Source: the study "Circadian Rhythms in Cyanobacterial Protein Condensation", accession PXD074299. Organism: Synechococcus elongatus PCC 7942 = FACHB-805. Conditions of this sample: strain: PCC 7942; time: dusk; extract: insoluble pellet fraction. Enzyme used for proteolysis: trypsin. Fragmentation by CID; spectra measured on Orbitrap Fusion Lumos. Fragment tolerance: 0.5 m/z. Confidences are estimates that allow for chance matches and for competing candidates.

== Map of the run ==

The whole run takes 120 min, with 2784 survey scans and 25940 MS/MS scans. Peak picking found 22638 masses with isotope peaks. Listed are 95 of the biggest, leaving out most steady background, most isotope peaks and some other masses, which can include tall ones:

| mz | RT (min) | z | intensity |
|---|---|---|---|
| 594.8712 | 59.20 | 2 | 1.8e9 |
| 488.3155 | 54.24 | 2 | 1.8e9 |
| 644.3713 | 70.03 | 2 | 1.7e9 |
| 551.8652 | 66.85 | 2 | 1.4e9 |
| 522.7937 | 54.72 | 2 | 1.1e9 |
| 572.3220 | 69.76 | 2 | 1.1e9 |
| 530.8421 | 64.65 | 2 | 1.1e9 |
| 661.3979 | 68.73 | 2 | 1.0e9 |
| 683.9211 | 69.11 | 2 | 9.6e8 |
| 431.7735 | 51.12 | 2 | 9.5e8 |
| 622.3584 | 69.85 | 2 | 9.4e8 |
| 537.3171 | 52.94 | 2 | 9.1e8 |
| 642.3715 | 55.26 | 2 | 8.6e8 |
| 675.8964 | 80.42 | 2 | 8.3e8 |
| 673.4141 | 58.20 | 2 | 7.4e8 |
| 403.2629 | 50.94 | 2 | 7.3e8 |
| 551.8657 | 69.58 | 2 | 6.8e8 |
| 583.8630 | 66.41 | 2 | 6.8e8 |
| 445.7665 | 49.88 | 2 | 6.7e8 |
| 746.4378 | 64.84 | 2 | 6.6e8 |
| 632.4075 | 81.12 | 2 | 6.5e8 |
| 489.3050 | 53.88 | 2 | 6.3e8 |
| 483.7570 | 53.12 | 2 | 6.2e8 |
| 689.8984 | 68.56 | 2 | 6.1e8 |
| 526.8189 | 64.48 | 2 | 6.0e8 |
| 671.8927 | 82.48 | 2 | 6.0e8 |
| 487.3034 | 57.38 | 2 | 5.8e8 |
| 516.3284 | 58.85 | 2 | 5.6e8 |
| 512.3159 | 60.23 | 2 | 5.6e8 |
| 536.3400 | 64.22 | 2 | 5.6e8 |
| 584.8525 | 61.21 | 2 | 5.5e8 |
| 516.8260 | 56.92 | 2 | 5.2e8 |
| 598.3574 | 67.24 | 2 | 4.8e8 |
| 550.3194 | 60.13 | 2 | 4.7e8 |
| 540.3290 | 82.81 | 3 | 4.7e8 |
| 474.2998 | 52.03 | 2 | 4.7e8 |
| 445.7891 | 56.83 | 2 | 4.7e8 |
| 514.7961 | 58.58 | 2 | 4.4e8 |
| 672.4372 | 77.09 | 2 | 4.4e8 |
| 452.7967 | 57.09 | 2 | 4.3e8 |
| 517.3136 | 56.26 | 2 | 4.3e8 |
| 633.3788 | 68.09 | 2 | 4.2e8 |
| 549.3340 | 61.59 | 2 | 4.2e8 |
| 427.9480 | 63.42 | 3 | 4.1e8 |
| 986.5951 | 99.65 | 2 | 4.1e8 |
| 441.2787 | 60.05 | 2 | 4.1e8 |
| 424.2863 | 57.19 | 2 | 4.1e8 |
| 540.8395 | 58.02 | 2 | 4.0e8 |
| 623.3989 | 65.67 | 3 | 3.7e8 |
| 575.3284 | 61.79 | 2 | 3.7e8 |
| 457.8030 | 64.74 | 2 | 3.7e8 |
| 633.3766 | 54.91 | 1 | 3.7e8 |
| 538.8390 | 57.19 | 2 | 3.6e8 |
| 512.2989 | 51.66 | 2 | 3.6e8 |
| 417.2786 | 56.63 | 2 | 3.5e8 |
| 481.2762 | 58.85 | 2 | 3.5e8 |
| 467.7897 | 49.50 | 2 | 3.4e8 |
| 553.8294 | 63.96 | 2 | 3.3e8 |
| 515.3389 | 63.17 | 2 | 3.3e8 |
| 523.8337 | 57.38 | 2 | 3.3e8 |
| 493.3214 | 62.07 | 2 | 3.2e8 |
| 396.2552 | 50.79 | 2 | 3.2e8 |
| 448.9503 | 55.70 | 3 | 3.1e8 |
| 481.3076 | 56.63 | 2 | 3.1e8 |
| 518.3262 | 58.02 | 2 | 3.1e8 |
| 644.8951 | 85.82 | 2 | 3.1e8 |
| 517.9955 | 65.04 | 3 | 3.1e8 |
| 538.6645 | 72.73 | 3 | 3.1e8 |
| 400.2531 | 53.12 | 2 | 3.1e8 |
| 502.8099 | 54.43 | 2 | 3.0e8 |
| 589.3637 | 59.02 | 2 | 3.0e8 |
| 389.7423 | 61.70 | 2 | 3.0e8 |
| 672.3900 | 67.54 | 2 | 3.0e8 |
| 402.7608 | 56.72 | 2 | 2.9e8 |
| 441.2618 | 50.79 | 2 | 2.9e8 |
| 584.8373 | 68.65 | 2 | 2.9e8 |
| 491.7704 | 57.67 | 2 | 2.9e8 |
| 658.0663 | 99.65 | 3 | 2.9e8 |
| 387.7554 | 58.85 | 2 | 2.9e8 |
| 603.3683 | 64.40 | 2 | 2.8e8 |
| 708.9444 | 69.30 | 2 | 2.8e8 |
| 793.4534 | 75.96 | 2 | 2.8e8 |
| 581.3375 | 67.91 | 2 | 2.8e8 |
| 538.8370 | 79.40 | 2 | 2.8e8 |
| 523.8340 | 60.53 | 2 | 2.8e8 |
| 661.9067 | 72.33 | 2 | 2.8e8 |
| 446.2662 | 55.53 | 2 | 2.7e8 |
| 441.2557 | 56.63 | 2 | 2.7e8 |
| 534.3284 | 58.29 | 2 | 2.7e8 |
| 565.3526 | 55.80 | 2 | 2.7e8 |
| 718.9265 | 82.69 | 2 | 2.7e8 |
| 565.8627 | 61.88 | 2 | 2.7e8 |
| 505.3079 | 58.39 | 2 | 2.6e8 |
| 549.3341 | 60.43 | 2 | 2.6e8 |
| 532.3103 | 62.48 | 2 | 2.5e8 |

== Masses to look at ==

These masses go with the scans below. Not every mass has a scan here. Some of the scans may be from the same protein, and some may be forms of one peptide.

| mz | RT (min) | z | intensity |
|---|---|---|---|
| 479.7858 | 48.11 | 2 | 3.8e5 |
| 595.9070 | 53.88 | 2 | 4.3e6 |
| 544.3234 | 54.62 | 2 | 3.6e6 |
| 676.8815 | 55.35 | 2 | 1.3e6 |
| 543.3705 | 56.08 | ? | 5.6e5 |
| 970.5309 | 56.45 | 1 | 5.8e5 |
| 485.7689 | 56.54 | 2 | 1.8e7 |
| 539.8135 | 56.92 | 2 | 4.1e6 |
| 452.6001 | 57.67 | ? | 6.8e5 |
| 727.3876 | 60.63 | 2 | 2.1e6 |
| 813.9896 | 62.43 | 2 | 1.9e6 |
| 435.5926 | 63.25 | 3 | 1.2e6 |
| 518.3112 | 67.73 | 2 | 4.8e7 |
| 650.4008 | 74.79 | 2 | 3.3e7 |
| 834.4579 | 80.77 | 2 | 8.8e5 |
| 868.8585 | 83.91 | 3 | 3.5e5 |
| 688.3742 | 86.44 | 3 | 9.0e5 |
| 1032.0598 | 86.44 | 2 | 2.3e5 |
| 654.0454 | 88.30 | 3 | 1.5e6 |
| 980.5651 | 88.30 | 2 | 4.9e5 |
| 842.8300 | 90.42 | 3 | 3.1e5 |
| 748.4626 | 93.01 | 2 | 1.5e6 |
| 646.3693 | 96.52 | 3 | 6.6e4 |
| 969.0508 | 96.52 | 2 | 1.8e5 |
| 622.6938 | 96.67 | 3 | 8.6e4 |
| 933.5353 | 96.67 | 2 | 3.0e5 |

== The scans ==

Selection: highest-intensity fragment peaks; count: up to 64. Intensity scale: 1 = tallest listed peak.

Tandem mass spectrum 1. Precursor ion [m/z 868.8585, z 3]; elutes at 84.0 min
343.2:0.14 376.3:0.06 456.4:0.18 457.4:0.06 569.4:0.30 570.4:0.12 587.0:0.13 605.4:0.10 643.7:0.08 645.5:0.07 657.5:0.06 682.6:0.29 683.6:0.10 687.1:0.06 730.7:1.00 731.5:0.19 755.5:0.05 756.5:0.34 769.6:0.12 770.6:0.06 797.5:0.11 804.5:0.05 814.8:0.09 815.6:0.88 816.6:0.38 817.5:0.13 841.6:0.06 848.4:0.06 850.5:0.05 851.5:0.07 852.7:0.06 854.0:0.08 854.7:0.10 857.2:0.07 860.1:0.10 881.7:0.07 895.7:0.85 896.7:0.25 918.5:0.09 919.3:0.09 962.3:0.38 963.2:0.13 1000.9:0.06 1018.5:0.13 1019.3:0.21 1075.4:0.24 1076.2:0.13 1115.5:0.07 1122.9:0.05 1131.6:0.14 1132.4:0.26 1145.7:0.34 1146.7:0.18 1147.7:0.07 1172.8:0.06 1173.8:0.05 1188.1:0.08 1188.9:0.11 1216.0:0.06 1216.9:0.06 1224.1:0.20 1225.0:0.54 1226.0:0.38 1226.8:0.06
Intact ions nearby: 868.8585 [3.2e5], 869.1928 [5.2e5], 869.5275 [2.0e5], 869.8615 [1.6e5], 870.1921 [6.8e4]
Rank 1: [+229.1629]-LLLLSTC[+57.0215]DSSLK[+229.1629]PLTQK[+229.1629]
Match confidence: 99%
Peak labels: 343.2 -> b1+; 376.3 -> y1+; 456.4 -> b2+; 457.4 -> b2+ isotope; 569.4 -> b3+; 570.4 -> b3+ isotope; 587.0 -> y6++; 605.4 -> y3+; 643.7 -> y7++; 682.6 -> b4+; 683.6 -> b4+ isotope; 687.1 -> y8++; 730.7 -> y9++; 769.6 -> b5+; 770.6 -> b5+ isotope; 797.5 -> y5-H2O+; 815.6 -> y5+; 816.6 -> y5+ isotope; 895.7 -> b12++; 918.5 -> y12++; 962.3 -> y13++; 1018.5 -> y14++; 1075.4 -> y15++; 1115.5 -> b16++; 1131.6 -> y16++; 1145.7 -> b8+; 1146.7 -> b8+ isotope; 1172.8 -> y6+; 1173.8 -> y6+ isotope

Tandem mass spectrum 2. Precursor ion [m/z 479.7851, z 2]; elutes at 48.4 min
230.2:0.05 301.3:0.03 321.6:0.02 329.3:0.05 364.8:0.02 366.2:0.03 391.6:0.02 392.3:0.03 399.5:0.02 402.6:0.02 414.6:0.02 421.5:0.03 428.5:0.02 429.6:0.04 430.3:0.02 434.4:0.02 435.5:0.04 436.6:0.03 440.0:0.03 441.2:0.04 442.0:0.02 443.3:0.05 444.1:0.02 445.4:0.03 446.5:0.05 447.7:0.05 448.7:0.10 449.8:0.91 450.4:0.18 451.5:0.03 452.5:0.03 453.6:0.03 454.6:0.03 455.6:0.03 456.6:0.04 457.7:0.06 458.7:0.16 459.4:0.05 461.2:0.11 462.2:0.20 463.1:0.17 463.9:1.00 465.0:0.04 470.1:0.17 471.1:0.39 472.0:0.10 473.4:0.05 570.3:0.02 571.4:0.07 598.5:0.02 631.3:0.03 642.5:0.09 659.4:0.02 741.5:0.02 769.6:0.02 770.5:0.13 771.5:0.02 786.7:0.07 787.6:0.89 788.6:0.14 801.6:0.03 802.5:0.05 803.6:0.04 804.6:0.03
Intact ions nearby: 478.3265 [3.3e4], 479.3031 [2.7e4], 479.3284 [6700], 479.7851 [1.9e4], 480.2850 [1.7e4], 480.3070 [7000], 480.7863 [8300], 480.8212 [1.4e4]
Rank 1: no reliable match

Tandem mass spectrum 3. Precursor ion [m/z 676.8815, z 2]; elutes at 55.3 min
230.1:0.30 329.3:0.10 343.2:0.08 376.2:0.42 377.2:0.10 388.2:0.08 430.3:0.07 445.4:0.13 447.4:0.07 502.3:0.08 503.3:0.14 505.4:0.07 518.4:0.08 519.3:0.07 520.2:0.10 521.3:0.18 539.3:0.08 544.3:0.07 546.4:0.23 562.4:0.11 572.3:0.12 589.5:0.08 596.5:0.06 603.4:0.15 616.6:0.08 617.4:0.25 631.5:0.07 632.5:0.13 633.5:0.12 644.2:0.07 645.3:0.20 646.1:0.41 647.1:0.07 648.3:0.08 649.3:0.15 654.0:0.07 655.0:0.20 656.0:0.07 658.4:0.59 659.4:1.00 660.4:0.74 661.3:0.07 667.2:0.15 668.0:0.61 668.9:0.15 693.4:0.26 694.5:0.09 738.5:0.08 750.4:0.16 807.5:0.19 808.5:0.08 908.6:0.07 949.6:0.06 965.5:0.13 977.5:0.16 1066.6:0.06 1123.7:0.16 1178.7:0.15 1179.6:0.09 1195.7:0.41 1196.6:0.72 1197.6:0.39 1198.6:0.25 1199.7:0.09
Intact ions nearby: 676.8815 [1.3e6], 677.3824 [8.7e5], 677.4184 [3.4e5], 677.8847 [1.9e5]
Rank 1: [+229.1629]-GTGTGGPGYK[+229.1629]
Match confidence: 99%
Peak labels: 376.2 -> y1+; 377.2 -> y1+ isotope; 388.2 -> b2+; 445.4 -> b3+; 518.4 -> a4+; 521.3 -> y2-H2O+; 539.3 -> y2+; 546.4 -> b4+; 596.5 -> y3+; 603.4 -> b5+; 668.0 -> precursor-H2O++; 693.4 -> y4+; 694.5 -> y4+ isotope; 750.4 -> y5+; 807.5 -> y6+; 808.5 -> y6+ isotope; 908.6 -> y7+; 949.6 -> a9+; 965.5 -> y8+; 977.5 -> b9+; 1066.6 -> y9+

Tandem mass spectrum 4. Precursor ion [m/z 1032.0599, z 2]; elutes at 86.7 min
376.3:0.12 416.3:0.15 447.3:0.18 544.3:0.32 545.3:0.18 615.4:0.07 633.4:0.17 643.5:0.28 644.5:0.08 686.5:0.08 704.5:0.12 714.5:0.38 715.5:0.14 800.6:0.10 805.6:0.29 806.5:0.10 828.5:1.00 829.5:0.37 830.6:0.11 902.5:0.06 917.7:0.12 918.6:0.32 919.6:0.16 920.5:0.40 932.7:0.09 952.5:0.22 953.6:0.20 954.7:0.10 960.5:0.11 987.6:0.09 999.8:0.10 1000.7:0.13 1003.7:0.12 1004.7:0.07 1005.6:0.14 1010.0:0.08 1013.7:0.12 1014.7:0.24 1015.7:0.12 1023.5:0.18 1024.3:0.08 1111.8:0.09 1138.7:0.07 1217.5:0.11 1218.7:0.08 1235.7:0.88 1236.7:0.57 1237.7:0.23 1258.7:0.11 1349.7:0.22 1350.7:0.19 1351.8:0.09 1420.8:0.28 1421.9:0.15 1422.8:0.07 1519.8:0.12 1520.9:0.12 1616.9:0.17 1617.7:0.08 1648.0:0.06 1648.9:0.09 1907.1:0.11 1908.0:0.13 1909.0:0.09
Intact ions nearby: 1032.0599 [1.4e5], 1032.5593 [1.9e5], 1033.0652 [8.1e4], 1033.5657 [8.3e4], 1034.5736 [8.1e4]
Rank 1: [+229.1629]-WQVANPWFTAGEAK[+229.1629]
Match confidence: 99%
Peak labels: 376.3 -> y1+; 416.3 -> b1+; 447.3 -> y2+; 544.3 -> b2+; 633.4 -> y4+; 643.5 -> b3+; 644.5 -> b3+ isotope; 686.5 -> a4+ or y5-H2O+; 704.5 -> y5+; 714.5 -> b4+; 715.5 -> b4+ isotope; 800.6 -> a5+; 805.6 -> y6+; 806.5 -> y6+ isotope; 828.5 -> b5+; 829.5 -> b5+ isotope; 952.5 -> y7+; 1111.8 -> b7+; 1138.7 -> y8+; 1235.7 -> y9+; 1236.7 -> y9+ isotope; 1258.7 -> b8+; 1349.7 -> y10+; 1350.7 -> y10+ isotope; 1420.8 -> y11+; 1421.9 -> y11+ isotope; 1519.8 -> y12+; 1520.9 -> y12+ isotope; 1616.9 -> b12+; 1648.0 -> y13+

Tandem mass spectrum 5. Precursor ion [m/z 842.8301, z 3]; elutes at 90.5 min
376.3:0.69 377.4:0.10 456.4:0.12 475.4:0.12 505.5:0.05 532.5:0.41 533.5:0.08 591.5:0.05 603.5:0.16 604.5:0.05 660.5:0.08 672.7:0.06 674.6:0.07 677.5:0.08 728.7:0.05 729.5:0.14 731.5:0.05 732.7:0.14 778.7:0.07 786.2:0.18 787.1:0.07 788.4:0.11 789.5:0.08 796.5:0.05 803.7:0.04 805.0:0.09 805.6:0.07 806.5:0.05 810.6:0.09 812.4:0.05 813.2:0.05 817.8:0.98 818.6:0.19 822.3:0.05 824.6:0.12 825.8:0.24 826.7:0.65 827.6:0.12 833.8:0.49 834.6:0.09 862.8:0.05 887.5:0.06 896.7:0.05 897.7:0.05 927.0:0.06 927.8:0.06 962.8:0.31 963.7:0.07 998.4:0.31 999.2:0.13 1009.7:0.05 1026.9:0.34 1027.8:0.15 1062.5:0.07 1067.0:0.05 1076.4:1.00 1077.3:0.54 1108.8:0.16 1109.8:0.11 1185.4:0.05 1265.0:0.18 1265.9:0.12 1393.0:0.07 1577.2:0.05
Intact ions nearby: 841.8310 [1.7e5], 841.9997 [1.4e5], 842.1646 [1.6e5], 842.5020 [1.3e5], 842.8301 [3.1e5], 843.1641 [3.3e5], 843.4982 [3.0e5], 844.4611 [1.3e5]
Rank 1: [+229.1629]-LLPQSQLVGVQALM[+15.9949]EAAGVK[+229.1629]
Match confidence: 99%
Peak labels: 376.3 -> y1+; 377.4 -> y1+ isotope; 456.4 -> b2+; 475.4 -> y2+; 532.5 -> y3+; 533.5 -> y3+ isotope; 603.5 -> y4+; 604.5 -> y4+ isotope; 674.6 -> y5+; 732.7 -> b12++; 803.7 -> y6+; 862.8 -> b14++; 896.7 -> b6+; 927.0 -> b15++; 962.8 -> b16++; 998.4 -> b17++; 1009.7 -> b7+; 1026.9 -> b18++; 1076.4 -> b19++; 1108.8 -> b8+; 1109.8 -> b8+ isotope; 1265.0 -> b10+; 1265.9 -> b10+ isotope; 1393.0 -> b11+; 1577.2 -> b13+

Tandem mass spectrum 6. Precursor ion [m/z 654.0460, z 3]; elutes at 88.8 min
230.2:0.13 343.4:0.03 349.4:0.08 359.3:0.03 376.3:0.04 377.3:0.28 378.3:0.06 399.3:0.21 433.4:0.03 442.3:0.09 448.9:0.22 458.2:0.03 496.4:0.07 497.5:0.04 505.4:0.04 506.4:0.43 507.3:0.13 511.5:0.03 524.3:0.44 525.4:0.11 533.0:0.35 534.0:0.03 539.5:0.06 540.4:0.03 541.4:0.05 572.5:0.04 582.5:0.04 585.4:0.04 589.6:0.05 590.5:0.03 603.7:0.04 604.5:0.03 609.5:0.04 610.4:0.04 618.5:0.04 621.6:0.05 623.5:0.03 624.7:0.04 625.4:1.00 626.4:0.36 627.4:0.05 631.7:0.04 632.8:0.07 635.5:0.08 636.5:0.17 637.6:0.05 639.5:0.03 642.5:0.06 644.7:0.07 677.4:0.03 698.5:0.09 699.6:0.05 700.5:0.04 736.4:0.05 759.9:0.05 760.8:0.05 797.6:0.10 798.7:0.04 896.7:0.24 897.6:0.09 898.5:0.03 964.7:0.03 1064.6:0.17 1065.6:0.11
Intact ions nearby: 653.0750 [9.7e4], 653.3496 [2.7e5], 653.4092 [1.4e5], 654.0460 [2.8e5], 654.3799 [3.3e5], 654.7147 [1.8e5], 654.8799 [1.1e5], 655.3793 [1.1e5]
Rank 1: [+229.1629]-QAGVIVVPGSSFFPGLR
Match confidence: 90%
Peak labels: 399.3 -> b6++; 442.3 -> y4+; 448.9 -> b7++; 533.0 -> y10++; 582.5 -> y11++; 585.4 -> b4+; 698.5 -> b5+; 736.4 -> y6+; 797.6 -> b6+; 798.7 -> b6+ isotope; 896.7 -> b7+; 897.6 -> b7+ isotope; 1064.6 -> y10+; 1065.6 -> y10+ isotope

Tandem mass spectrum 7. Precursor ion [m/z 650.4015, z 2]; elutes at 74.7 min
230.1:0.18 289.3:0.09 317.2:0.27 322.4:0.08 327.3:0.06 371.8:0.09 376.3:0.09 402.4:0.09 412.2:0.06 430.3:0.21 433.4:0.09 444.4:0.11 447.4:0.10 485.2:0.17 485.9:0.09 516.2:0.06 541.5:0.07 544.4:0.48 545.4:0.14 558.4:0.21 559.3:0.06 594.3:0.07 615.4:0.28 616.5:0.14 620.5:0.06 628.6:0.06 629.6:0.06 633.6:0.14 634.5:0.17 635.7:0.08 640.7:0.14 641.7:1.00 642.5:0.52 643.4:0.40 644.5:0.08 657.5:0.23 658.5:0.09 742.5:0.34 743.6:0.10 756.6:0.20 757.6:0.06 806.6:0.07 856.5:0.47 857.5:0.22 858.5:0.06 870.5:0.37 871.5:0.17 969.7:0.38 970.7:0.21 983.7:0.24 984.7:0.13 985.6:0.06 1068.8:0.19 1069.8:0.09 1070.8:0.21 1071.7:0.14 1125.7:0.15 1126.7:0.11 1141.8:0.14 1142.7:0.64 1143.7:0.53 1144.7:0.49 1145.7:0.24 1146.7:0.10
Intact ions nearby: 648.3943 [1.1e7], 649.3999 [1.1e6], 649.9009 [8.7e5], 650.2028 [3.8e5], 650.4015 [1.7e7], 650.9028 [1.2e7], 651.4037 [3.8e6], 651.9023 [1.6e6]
Rank 1: [+229.1629]-SLNVVNLVGR
Match confidence: 99%
Peak labels: 289.3 -> a1+; 317.2 -> b1+; 402.4 -> a2+; 412.2 -> b2-H2O+; 430.3 -> b2+; 444.4 -> y4+; 541.5 -> y5-NH3+; 544.4 -> b3+; 545.4 -> b3+ isotope; 558.4 -> y5+; 559.3 -> y5+ isotope; 615.4 -> a4+; 641.7 -> precursor-H2O++; 657.5 -> y6+; 658.5 -> y6+ isotope; 742.5 -> b5+; 743.6 -> b5+ isotope; 756.6 -> y7+; 757.6 -> y7+ isotope; 856.5 -> b6+; 857.5 -> b6+ isotope; 870.5 -> y8+; 871.5 -> y8+ isotope; 969.7 -> b7+; 970.7 -> b7+ isotope; 983.7 -> y9+; 984.7 -> y9+ isotope; 1068.8 -> b8+; 1069.8 -> b8+ isotope; 1125.7 -> b9+; 1126.7 -> b9+ isotope

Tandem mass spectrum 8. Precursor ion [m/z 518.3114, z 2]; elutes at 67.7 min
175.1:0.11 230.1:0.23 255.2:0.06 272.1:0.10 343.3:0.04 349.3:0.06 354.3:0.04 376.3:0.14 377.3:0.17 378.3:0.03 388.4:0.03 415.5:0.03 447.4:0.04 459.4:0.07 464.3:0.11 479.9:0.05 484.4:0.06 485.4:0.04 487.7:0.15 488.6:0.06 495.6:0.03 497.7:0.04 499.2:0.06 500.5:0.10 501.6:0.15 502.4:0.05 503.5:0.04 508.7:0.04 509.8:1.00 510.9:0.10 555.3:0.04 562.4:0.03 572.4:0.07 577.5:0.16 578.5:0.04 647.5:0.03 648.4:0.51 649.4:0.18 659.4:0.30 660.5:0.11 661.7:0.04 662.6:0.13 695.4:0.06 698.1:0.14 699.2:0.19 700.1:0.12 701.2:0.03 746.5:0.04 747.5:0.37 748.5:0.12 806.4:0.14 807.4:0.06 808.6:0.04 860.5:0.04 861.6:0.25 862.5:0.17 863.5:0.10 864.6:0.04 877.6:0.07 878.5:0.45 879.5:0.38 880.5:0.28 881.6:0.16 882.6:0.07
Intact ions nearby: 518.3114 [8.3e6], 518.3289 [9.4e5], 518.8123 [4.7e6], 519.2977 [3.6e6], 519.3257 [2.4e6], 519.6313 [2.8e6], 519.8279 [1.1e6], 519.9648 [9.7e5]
Rank 1: [+229.1629]-FSLAVNR
Match confidence: 99%
Peak labels: 175.1 -> y1+; 230.1 -> y4++; 272.1 -> y2-NH3+; 349.3 -> a1+; 377.3 -> b1+; 378.3 -> b1+ isotope; 388.4 -> y3+; 459.4 -> y4+; 464.3 -> b2+; 555.3 -> y5-NH3+; 572.4 -> y5+; 577.5 -> b3+; 578.5 -> b3+ isotope; 648.4 -> b4+; 649.4 -> b4+ isotope; 659.4 -> y6+; 660.5 -> y6+ isotope; 747.5 -> b5+; 748.5 -> b5+ isotope; 861.6 -> b6+; 862.5 -> b6+ isotope

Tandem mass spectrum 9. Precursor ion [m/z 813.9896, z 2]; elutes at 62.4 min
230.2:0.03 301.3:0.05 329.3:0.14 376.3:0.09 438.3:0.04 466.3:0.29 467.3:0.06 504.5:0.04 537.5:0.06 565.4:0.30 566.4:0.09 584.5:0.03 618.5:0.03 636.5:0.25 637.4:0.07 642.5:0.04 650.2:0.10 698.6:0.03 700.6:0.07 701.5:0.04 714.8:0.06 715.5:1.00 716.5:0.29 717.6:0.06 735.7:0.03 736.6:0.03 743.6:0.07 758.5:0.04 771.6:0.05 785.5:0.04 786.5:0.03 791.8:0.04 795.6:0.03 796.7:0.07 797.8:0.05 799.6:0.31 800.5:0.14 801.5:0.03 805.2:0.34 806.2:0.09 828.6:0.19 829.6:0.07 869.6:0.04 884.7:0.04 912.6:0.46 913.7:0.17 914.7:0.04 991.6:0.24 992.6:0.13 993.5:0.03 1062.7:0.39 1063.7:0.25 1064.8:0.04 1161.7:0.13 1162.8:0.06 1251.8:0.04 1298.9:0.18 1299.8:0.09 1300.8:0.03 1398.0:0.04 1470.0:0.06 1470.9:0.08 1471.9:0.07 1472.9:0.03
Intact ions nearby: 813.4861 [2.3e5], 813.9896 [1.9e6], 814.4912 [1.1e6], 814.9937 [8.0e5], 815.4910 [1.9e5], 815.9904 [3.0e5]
Rank 1: [+229.1629]-VHVAYIPNQK[+229.1629]
Match confidence: 99%
Peak labels: 301.3 -> a1+; 329.3 -> b1+; 376.3 -> y1+; 438.3 -> a2+; 466.3 -> b2+; 467.3 -> b2+ isotope; 504.5 -> y2+; 537.5 -> a3+; 565.4 -> b3+; 566.4 -> b3+ isotope; 636.5 -> b4+; 637.4 -> b4+ isotope; 650.2 -> y9++; 715.5 -> y4+; 716.5 -> y4+ isotope; 771.6 -> a5+; 799.6 -> b5+; 800.5 -> b5+ isotope; 805.2 -> precursor-H2O++; 828.6 -> y5+; 829.6 -> y5+ isotope; 912.6 -> b6+; 913.7 -> b6+ isotope; 991.6 -> y6+; 992.6 -> y6+ isotope; 1062.7 -> y7+; 1063.7 -> y7+ isotope; 1161.7 -> y8+; 1162.8 -> y8+ isotope; 1251.8 -> b9+; 1298.9 -> y9+; 1299.8 -> y9+ isotope

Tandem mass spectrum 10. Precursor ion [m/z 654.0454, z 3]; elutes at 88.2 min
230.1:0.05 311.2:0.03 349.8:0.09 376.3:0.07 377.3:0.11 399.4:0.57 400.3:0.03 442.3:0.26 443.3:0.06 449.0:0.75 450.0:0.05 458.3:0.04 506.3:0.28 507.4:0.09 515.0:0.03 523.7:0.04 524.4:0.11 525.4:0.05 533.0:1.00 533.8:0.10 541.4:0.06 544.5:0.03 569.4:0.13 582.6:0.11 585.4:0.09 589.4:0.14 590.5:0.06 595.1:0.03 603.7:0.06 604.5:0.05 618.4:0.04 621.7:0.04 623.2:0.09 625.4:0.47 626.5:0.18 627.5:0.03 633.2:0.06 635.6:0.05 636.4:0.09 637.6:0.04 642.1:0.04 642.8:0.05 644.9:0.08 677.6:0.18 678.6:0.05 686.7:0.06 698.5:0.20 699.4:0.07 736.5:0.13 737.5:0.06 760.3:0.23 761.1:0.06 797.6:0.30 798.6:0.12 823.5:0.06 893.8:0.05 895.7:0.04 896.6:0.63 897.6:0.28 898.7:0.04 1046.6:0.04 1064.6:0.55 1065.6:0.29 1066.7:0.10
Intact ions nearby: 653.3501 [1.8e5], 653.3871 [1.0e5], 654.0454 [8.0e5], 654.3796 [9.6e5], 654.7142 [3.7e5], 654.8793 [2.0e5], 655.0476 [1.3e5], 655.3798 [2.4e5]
Same precursor as scan 6. The peaks in common include scan 6's b6++, b7+, b7++, y4+, y6+, y10+, y10++ and y11++.
Rank 1: [+229.1629]-QAGVIVVPGSSFFPGLR
Match confidence: 99%
Peak labels: 349.8 -> b5++; 399.4 -> b6++; 442.3 -> y4+; 443.3 -> y4+ isotope; 449.0 -> b7++; 458.3 -> a3+; 533.0 -> y10++; 569.4 -> b10++; 582.6 -> y11++; 585.4 -> b4+; 589.4 -> y5+; 590.5 -> y5+ isotope; 677.6 -> b12-H2O++; 698.5 -> b5+; 699.4 -> b5+ isotope; 736.5 -> y6+; 737.5 -> y6+ isotope; 760.3 -> b13++; 797.6 -> b6+; 798.6 -> b6+ isotope; 823.5 -> y7+; 896.6 -> b7+; 897.6 -> b7+ isotope; 1046.6 -> y10-H2O+; 1064.6 -> y10+; 1065.6 -> y10+ isotope

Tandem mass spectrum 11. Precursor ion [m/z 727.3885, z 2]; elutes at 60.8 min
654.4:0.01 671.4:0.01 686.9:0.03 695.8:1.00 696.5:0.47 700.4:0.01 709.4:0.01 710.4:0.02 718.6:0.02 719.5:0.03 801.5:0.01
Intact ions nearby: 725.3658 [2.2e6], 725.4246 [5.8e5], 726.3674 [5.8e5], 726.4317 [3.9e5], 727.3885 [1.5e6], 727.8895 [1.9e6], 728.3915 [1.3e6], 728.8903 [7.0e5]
Rank 1: [+229.1629]-TFIQPTQSM[+15.9949]R
Match confidence: 60%
Also possible: something unlisted 40%
Peak labels: 718.6 -> precursor-H2O++; 719.5 -> b4+

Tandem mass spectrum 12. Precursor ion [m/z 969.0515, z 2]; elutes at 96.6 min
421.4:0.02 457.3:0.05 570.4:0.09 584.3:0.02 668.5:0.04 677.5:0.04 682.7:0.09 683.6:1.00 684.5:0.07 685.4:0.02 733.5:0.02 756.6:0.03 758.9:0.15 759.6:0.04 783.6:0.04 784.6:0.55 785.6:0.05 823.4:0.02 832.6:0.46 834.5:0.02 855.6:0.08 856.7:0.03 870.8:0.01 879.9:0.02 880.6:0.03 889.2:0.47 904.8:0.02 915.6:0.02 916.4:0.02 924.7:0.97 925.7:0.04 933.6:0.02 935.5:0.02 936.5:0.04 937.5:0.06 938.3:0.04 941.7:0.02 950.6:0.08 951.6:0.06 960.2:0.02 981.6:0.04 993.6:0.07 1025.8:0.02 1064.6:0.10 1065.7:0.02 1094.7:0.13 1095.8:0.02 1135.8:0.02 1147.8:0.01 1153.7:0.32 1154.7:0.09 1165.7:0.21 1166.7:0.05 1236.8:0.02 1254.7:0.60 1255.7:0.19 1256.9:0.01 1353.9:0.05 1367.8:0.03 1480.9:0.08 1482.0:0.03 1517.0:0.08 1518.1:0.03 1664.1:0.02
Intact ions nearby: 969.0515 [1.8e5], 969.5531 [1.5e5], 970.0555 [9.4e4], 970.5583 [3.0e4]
Rank 1: [+229.1629]-NILITPGSQSLYFLAA
Match confidence: 99%
Peak labels: 421.4 -> y4+; 457.3 -> b2+; 570.4 -> b3+; 584.3 -> y5+; 683.6 -> b4+; 684.5 -> b4+ isotope; 756.6 -> a5+; 784.6 -> b5+ or y7+; 981.6 -> y9-H2O+; 1025.8 -> b8+; 1153.7 -> y11+; 1154.7 -> y11+ isotope; 1236.8 -> y12-H2O+; 1254.7 -> y12+; 1255.7 -> y12+ isotope; 1353.9 -> b11+; 1367.8 -> y13+; 1480.9 -> y14+; 1482.0 -> y14+ isotope; 1517.0 -> b12+; 1518.1 -> b12+ isotope; 1664.1 -> b13+

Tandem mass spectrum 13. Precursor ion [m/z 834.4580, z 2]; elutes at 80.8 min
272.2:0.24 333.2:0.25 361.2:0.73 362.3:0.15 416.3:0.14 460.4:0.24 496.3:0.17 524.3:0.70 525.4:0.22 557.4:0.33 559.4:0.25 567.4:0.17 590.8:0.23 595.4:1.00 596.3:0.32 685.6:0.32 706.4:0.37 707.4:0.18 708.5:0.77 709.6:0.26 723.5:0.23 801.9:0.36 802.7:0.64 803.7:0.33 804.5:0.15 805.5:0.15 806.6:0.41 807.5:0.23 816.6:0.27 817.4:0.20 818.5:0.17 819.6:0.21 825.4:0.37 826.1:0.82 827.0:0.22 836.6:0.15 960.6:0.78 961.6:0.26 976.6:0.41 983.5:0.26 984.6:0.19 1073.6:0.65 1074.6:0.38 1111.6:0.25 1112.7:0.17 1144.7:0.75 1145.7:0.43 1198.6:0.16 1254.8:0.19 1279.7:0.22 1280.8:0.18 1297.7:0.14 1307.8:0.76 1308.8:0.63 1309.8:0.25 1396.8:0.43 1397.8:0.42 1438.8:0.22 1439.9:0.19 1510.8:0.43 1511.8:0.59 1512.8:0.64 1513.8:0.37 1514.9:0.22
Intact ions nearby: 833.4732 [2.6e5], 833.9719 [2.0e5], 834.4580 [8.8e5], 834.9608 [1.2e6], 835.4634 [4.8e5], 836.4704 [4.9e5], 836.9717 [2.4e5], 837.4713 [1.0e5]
Rank 1: [+229.1629]-MYALQFQSVVPR
Match confidence: 99%
Peak labels: 272.2 -> y2+; 333.2 -> a1+; 361.2 -> b1+; 362.3 -> b1+ isotope; 496.3 -> a2+; 524.3 -> b2+; 525.4 -> b2+ isotope; 557.4 -> y5+; 567.4 -> a3+; 595.4 -> b3+; 596.3 -> b3+ isotope; 685.6 -> y6+; 708.5 -> b4+; 709.6 -> b4+ isotope; 825.4 -> precursor-H2O++; 836.6 -> b5+; 960.6 -> y8+; 961.6 -> y8+ isotope; 983.5 -> b6+; 984.6 -> b6+ isotope; 1073.6 -> y9+; 1074.6 -> y9+ isotope; 1111.6 -> b7+; 1112.7 -> b7+ isotope; 1144.7 -> y10+; 1145.7 -> y10+ isotope; 1198.6 -> b8+; 1279.7 -> b9-H2O+; 1280.8 -> b9-H2O+ isotope; 1297.7 -> b9+; 1307.8 -> y11+; 1308.8 -> y11+ isotope; 1396.8 -> b10+; 1397.8 -> b10+ isotope

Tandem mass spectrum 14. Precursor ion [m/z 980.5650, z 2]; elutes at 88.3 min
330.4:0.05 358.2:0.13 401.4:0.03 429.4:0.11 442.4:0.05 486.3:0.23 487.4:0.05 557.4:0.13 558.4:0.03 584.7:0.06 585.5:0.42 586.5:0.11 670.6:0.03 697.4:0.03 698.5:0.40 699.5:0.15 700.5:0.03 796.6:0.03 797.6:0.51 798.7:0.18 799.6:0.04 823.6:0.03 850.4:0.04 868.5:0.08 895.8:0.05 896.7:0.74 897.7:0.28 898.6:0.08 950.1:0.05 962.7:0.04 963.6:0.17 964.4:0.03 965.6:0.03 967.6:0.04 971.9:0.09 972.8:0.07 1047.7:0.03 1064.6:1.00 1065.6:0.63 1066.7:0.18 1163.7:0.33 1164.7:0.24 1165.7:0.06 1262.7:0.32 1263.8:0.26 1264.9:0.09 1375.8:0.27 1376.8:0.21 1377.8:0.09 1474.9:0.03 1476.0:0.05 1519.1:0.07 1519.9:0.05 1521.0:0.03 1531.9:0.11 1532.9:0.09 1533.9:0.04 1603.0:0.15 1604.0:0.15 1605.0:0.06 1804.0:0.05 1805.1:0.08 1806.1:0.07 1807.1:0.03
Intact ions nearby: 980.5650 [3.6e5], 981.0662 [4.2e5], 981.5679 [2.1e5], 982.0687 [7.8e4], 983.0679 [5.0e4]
Same neutral mass as scan 6, in a different charge state. The peaks in common include that scan's b4+, b5+, b6+, b7+, y4+ and y10+.
Rank 1: [+229.1629]-QAGVIVVPGSSFFPGLR
Match confidence: 99%
Peak labels: 330.4 -> a1+; 358.2 -> b1+; 401.4 -> a2+; 429.4 -> b2+; 442.4 -> y4+; 486.3 -> b3+; 487.4 -> b3+ isotope; 557.4 -> a4+; 585.5 -> b4+; 586.5 -> b4+ isotope; 670.6 -> a5+; 698.5 -> b5+; 699.5 -> b5+ isotope; 797.6 -> b6+; 798.7 -> b6+ isotope; 823.6 -> y7+; 868.5 -> a7+; 896.7 -> b7+; 897.7 -> b7+ isotope; 965.6 -> a8+; 967.6 -> y9+; 971.9 -> precursor-H2O++; 1047.7 -> y10-NH3+; 1064.6 -> y10+; 1065.6 -> y10+ isotope; 1163.7 -> y11+; 1164.7 -> y11+ isotope; 1262.7 -> y12+; 1263.8 -> y12+ isotope; 1375.8 -> y13+; 1376.8 -> y13+ isotope; 1474.9 -> y14+; 1519.1 -> b13+; 1519.9 -> b13+ isotope; 1531.9 -> y15+; 1532.9 -> y15+ isotope; 1603.0 -> y16+; 1604.0 -> y16+ isotope

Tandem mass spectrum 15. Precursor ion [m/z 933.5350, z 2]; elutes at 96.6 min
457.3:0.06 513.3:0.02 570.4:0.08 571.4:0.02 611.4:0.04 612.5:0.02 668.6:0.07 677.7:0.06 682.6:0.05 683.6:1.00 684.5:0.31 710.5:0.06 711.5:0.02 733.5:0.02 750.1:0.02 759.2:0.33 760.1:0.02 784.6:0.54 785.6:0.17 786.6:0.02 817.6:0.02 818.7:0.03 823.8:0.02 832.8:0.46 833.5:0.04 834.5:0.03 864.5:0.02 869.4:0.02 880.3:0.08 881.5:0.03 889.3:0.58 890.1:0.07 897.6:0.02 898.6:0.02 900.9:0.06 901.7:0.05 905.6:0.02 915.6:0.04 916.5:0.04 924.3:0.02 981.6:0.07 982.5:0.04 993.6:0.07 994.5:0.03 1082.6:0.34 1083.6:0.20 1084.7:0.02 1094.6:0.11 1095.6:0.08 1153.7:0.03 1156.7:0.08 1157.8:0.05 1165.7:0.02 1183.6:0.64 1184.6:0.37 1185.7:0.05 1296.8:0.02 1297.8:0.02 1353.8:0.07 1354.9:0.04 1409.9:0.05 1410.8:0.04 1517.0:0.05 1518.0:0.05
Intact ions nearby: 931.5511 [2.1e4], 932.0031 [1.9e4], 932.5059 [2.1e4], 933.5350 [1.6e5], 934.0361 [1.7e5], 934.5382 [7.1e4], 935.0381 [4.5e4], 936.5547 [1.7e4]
Relative to scan 12, this peptide measures about 71.03 Da lighter. The peaks in common include scan 12's b2+, b3+, b4+, b11+ and b12+. Shifted by that mass: scan 12's y5+ to 513.3 (y4+ here), y11+ to 1082.6 (y10+ here), y12+ to 1183.6 (y11+ here), y14+ to 1409.9 (y13+ here).
Rank 1: [+229.1629]-NILITPGSQSLYFLA
Match confidence: 99%
Peak labels: 457.3 -> b2+; 513.3 -> y4+; 570.4 -> b3+; 571.4 -> b3+ isotope; 683.6 -> b4+; 684.5 -> b4+ isotope; 784.6 -> b5+; 785.6 -> b5+ isotope; 864.5 -> b6-NH3+; 1082.6 -> y10+; 1083.6 -> y10+ isotope; 1153.7 -> b9+; 1183.6 -> y11+; 1184.6 -> y11+ isotope; 1353.8 -> b11+; 1354.9 -> b11+ isotope; 1409.9 -> y13+; 1410.8 -> y13+ isotope; 1517.0 -> b12+; 1518.0 -> b12+ isotope

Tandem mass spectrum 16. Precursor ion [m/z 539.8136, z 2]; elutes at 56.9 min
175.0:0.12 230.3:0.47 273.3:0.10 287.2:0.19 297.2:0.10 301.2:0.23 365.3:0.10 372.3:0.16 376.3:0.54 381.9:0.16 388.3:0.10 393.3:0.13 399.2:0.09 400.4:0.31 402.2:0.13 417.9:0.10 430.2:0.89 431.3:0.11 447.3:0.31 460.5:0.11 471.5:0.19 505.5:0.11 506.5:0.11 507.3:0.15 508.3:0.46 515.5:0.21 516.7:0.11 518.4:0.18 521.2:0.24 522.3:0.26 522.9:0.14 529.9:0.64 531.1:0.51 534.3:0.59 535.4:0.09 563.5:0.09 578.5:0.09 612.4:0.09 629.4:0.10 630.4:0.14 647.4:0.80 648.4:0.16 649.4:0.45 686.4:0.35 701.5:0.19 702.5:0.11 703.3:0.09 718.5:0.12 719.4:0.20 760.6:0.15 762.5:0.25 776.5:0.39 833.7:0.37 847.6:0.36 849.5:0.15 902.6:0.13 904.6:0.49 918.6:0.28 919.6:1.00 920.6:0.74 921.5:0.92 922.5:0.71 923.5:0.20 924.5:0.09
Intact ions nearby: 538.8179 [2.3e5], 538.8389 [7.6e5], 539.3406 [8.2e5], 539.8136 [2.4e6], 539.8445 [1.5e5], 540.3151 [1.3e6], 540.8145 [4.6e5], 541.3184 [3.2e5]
Rank 1: [+229.1629]-YGQAIAAR
Match confidence: 99%
Peak labels: 175.0 -> y1+; 365.3 -> a1+; 393.3 -> b1+; 430.2 -> y4+; 431.3 -> y4+ isotope; 578.5 -> b3+; 612.4 -> y6-NH3+; 629.4 -> y6+; 649.4 -> b4+; 686.4 -> y7+; 762.5 -> b5+; 833.7 -> b6+; 904.6 -> b7+

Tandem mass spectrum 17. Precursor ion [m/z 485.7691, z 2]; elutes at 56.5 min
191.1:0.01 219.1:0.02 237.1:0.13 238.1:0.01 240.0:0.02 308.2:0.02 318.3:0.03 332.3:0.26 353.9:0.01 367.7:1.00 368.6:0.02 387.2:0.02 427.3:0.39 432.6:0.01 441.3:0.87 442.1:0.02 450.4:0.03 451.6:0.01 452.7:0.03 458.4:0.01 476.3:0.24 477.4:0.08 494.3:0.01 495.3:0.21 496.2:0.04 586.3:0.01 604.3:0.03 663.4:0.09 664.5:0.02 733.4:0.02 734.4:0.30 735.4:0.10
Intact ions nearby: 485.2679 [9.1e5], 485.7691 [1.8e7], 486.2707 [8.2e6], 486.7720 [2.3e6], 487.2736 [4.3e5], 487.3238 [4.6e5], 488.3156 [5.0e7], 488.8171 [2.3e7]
Rank 1: [+229.1629]-HQPAAFA
Match confidence: 99%
Peak labels: 219.1 -> y2-H2O+; 237.1 -> y2+; 308.2 -> y3+; 332.3 -> b4++; 367.7 -> b5++; 441.3 -> b6++; 476.3 -> y5+; 477.4 -> y5+ isotope; 495.3 -> b2+; 496.2 -> b2+ isotope; 604.3 -> y6+; 663.4 -> b4+; 664.5 -> b4+ isotope; 734.4 -> b5+; 735.4 -> b5+ isotope

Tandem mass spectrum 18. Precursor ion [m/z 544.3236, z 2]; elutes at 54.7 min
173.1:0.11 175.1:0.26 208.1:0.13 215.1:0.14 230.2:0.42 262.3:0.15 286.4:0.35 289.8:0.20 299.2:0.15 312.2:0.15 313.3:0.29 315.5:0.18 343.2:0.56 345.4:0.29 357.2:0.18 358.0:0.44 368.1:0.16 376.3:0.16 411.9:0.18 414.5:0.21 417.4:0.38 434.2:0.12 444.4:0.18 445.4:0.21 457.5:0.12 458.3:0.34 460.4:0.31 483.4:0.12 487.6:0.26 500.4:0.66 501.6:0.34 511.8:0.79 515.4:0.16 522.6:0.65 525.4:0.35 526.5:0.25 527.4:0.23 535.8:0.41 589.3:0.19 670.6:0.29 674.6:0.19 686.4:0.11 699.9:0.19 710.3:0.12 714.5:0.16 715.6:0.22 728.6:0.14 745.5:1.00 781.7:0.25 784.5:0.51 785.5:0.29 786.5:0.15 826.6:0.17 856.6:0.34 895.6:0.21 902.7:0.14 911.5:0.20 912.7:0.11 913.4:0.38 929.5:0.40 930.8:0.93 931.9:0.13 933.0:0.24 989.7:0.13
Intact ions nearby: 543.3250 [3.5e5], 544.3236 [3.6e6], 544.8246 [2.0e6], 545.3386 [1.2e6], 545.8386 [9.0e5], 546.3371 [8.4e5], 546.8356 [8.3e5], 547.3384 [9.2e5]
Rank 1: [+229.1629]-LATQAAAGR
Match confidence: 99%
Peak labels: 175.1 -> y1+; 215.1 -> y2-NH3+; 343.2 -> b1+; 357.2 -> y4-NH3+; 414.5 -> b2+; 445.4 -> y5+; 515.4 -> b3+; 714.5 -> b5+; 745.5 -> y8+; 856.6 -> b7+; 895.6 -> b8-H2O+; 913.4 -> b8+

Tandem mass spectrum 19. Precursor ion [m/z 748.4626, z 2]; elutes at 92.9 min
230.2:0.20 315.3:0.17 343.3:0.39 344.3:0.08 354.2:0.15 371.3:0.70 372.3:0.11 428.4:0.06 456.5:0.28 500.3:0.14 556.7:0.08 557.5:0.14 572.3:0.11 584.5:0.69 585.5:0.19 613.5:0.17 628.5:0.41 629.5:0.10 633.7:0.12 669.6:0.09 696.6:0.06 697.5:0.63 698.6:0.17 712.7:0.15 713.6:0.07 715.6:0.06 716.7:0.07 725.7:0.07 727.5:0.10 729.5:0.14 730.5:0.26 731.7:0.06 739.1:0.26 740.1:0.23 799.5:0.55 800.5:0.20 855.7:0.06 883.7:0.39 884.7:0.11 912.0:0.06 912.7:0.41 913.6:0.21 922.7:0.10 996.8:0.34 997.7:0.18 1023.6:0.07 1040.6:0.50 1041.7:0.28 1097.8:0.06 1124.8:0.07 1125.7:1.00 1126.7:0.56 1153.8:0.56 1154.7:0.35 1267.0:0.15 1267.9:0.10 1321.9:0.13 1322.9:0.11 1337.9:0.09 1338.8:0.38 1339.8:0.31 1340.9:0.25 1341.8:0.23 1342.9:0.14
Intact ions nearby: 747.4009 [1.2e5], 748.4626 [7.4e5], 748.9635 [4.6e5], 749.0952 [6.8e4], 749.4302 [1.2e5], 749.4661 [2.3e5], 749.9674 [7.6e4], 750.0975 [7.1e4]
Rank 1: [+229.1629]-LLQIWIEPVR
Match confidence: 99%
Peak labels: 315.3 -> a1+; 343.3 -> b1+; 354.2 -> y3-NH3+; 371.3 -> y3+; 372.3 -> y3+ isotope; 428.4 -> a2+; 456.5 -> b2+; 500.3 -> y4+; 584.5 -> b3+; 585.5 -> b3+ isotope; 613.5 -> y5+; 669.6 -> a4+; 697.5 -> b4+; 698.6 -> b4+ isotope; 799.5 -> y6+; 800.5 -> y6+ isotope; 855.7 -> a5+; 883.7 -> b5+; 884.7 -> b5+ isotope; 912.7 -> y7+; 913.6 -> y7+ isotope; 996.8 -> b6+; 997.7 -> b6+ isotope; 1023.6 -> y8-NH3+; 1040.6 -> y8+; 1041.7 -> y8+ isotope; 1097.8 -> a7+; 1125.7 -> b7+; 1126.7 -> b7+ isotope; 1153.8 -> y9+; 1154.7 -> y9+ isotope; 1321.9 -> b9+; 1322.9 -> b9+ isotope

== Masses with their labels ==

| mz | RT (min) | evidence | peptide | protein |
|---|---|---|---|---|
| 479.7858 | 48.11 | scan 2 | unknown | - |
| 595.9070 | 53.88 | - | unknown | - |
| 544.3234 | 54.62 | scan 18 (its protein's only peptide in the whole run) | [+229.1629]-LATQAAAGR | NlpC/P60 domain-containing protein (Q31Q12) (rests on one peptide) |
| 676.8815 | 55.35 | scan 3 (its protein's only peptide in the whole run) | [+229.1629]-GTGTGGPGYK[+229.1629] | rot (rests on one peptide) |
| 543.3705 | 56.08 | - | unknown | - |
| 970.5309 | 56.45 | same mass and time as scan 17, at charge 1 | [+229.1629]-HQPAAFA | folE |
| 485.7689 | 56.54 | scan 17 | [+229.1629]-HQPAAFA | folE |
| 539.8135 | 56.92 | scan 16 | [+229.1629]-YGQAIAAR | Aminotransferase (Q31KY1) |
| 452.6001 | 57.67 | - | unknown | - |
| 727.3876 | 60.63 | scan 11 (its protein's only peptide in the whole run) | [+229.1629]-TFIQPTQSM[+15.9949]R (uncertain) | purF, if the peptide is right (rests on one peptide) |
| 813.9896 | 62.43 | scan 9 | [+229.1629]-VHVAYIPNQK[+229.1629] | folE |
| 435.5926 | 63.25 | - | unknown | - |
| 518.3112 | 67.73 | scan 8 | [+229.1629]-FSLAVNR | Single-stranded DNA-binding protein (Q31RI6) |
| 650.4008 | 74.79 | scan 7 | [+229.1629]-SLNVVNLVGR | Single-stranded DNA-binding protein (Q31RI6) |
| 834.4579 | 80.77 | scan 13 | [+229.1629]-MYALQFQSVVPR | gshB |
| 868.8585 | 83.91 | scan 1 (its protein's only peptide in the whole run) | [+229.1629]-LLLLSTC[+57.0215]DSSLK[+229.1629]PLTQK[+229.1629] | PGM1 C-terminal domain-containing protein (Q31R67) (rests on one peptide) |
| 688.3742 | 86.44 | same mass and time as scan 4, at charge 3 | [+229.1629]-WQVANPWFTAGEAK[+229.1629] | gshB |
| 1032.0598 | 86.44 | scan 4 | [+229.1629]-WQVANPWFTAGEAK[+229.1629] | gshB |
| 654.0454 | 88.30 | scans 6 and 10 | [+229.1629]-QAGVIVVPGSSFFPGLR | Aminotransferase (Q31KY1) |
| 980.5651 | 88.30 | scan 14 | [+229.1629]-QAGVIVVPGSSFFPGLR | Aminotransferase (Q31KY1) |
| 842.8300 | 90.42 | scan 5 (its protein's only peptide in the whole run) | [+229.1629]-LLPQSQLVGVQALM[+15.9949]EAAGVK[+229.1629] | Single-stranded-DNA-specific exonuclease RecJ (Q31M03) (rests on one peptide) |
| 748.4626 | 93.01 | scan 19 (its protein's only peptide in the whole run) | [+229.1629]-LLQIWIEPVR | Pirin-like (Q31MJ3) (rests on one peptide) |
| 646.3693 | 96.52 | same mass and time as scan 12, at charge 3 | [+229.1629]-NILITPGSQSLYFLAA | Aminotransferase (Q31KY1) |
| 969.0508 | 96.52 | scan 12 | [+229.1629]-NILITPGSQSLYFLAA | Aminotransferase (Q31KY1) |
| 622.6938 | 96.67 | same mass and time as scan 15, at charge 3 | [+229.1629]-NILITPGSQSLYFLA | Aminotransferase (Q31KY1) |
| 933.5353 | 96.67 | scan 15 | [+229.1629]-NILITPGSQSLYFLA | Aminotransferase (Q31KY1) |

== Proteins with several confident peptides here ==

- Scans 4 and 13: 2 peptides of Glutathione synthetase (gshB, O32463). These scans cover residues 68-81 and 134-145 of its 323 residues.
- Scans 6, 10, 12, 14, 15 and 16: 4 peptides of Aminotransferase (Synpcc7942_2258, Q31KY1). These scans cover residues 105-120, 290-297 and 368-384 of its 427 residues.
- Scans 7 and 8: 2 peptides of Single-stranded DNA-binding protein (Synpcc7942_0301, Q31RI6). These scans cover residues 2-11 and 30-36 of its 120 residues.
- Scans 9 and 17: 2 peptides of GTP cyclohydrolase 1 (folE, Q54769). These scans cover residues 109-118 and 207-213 of its 213 residues.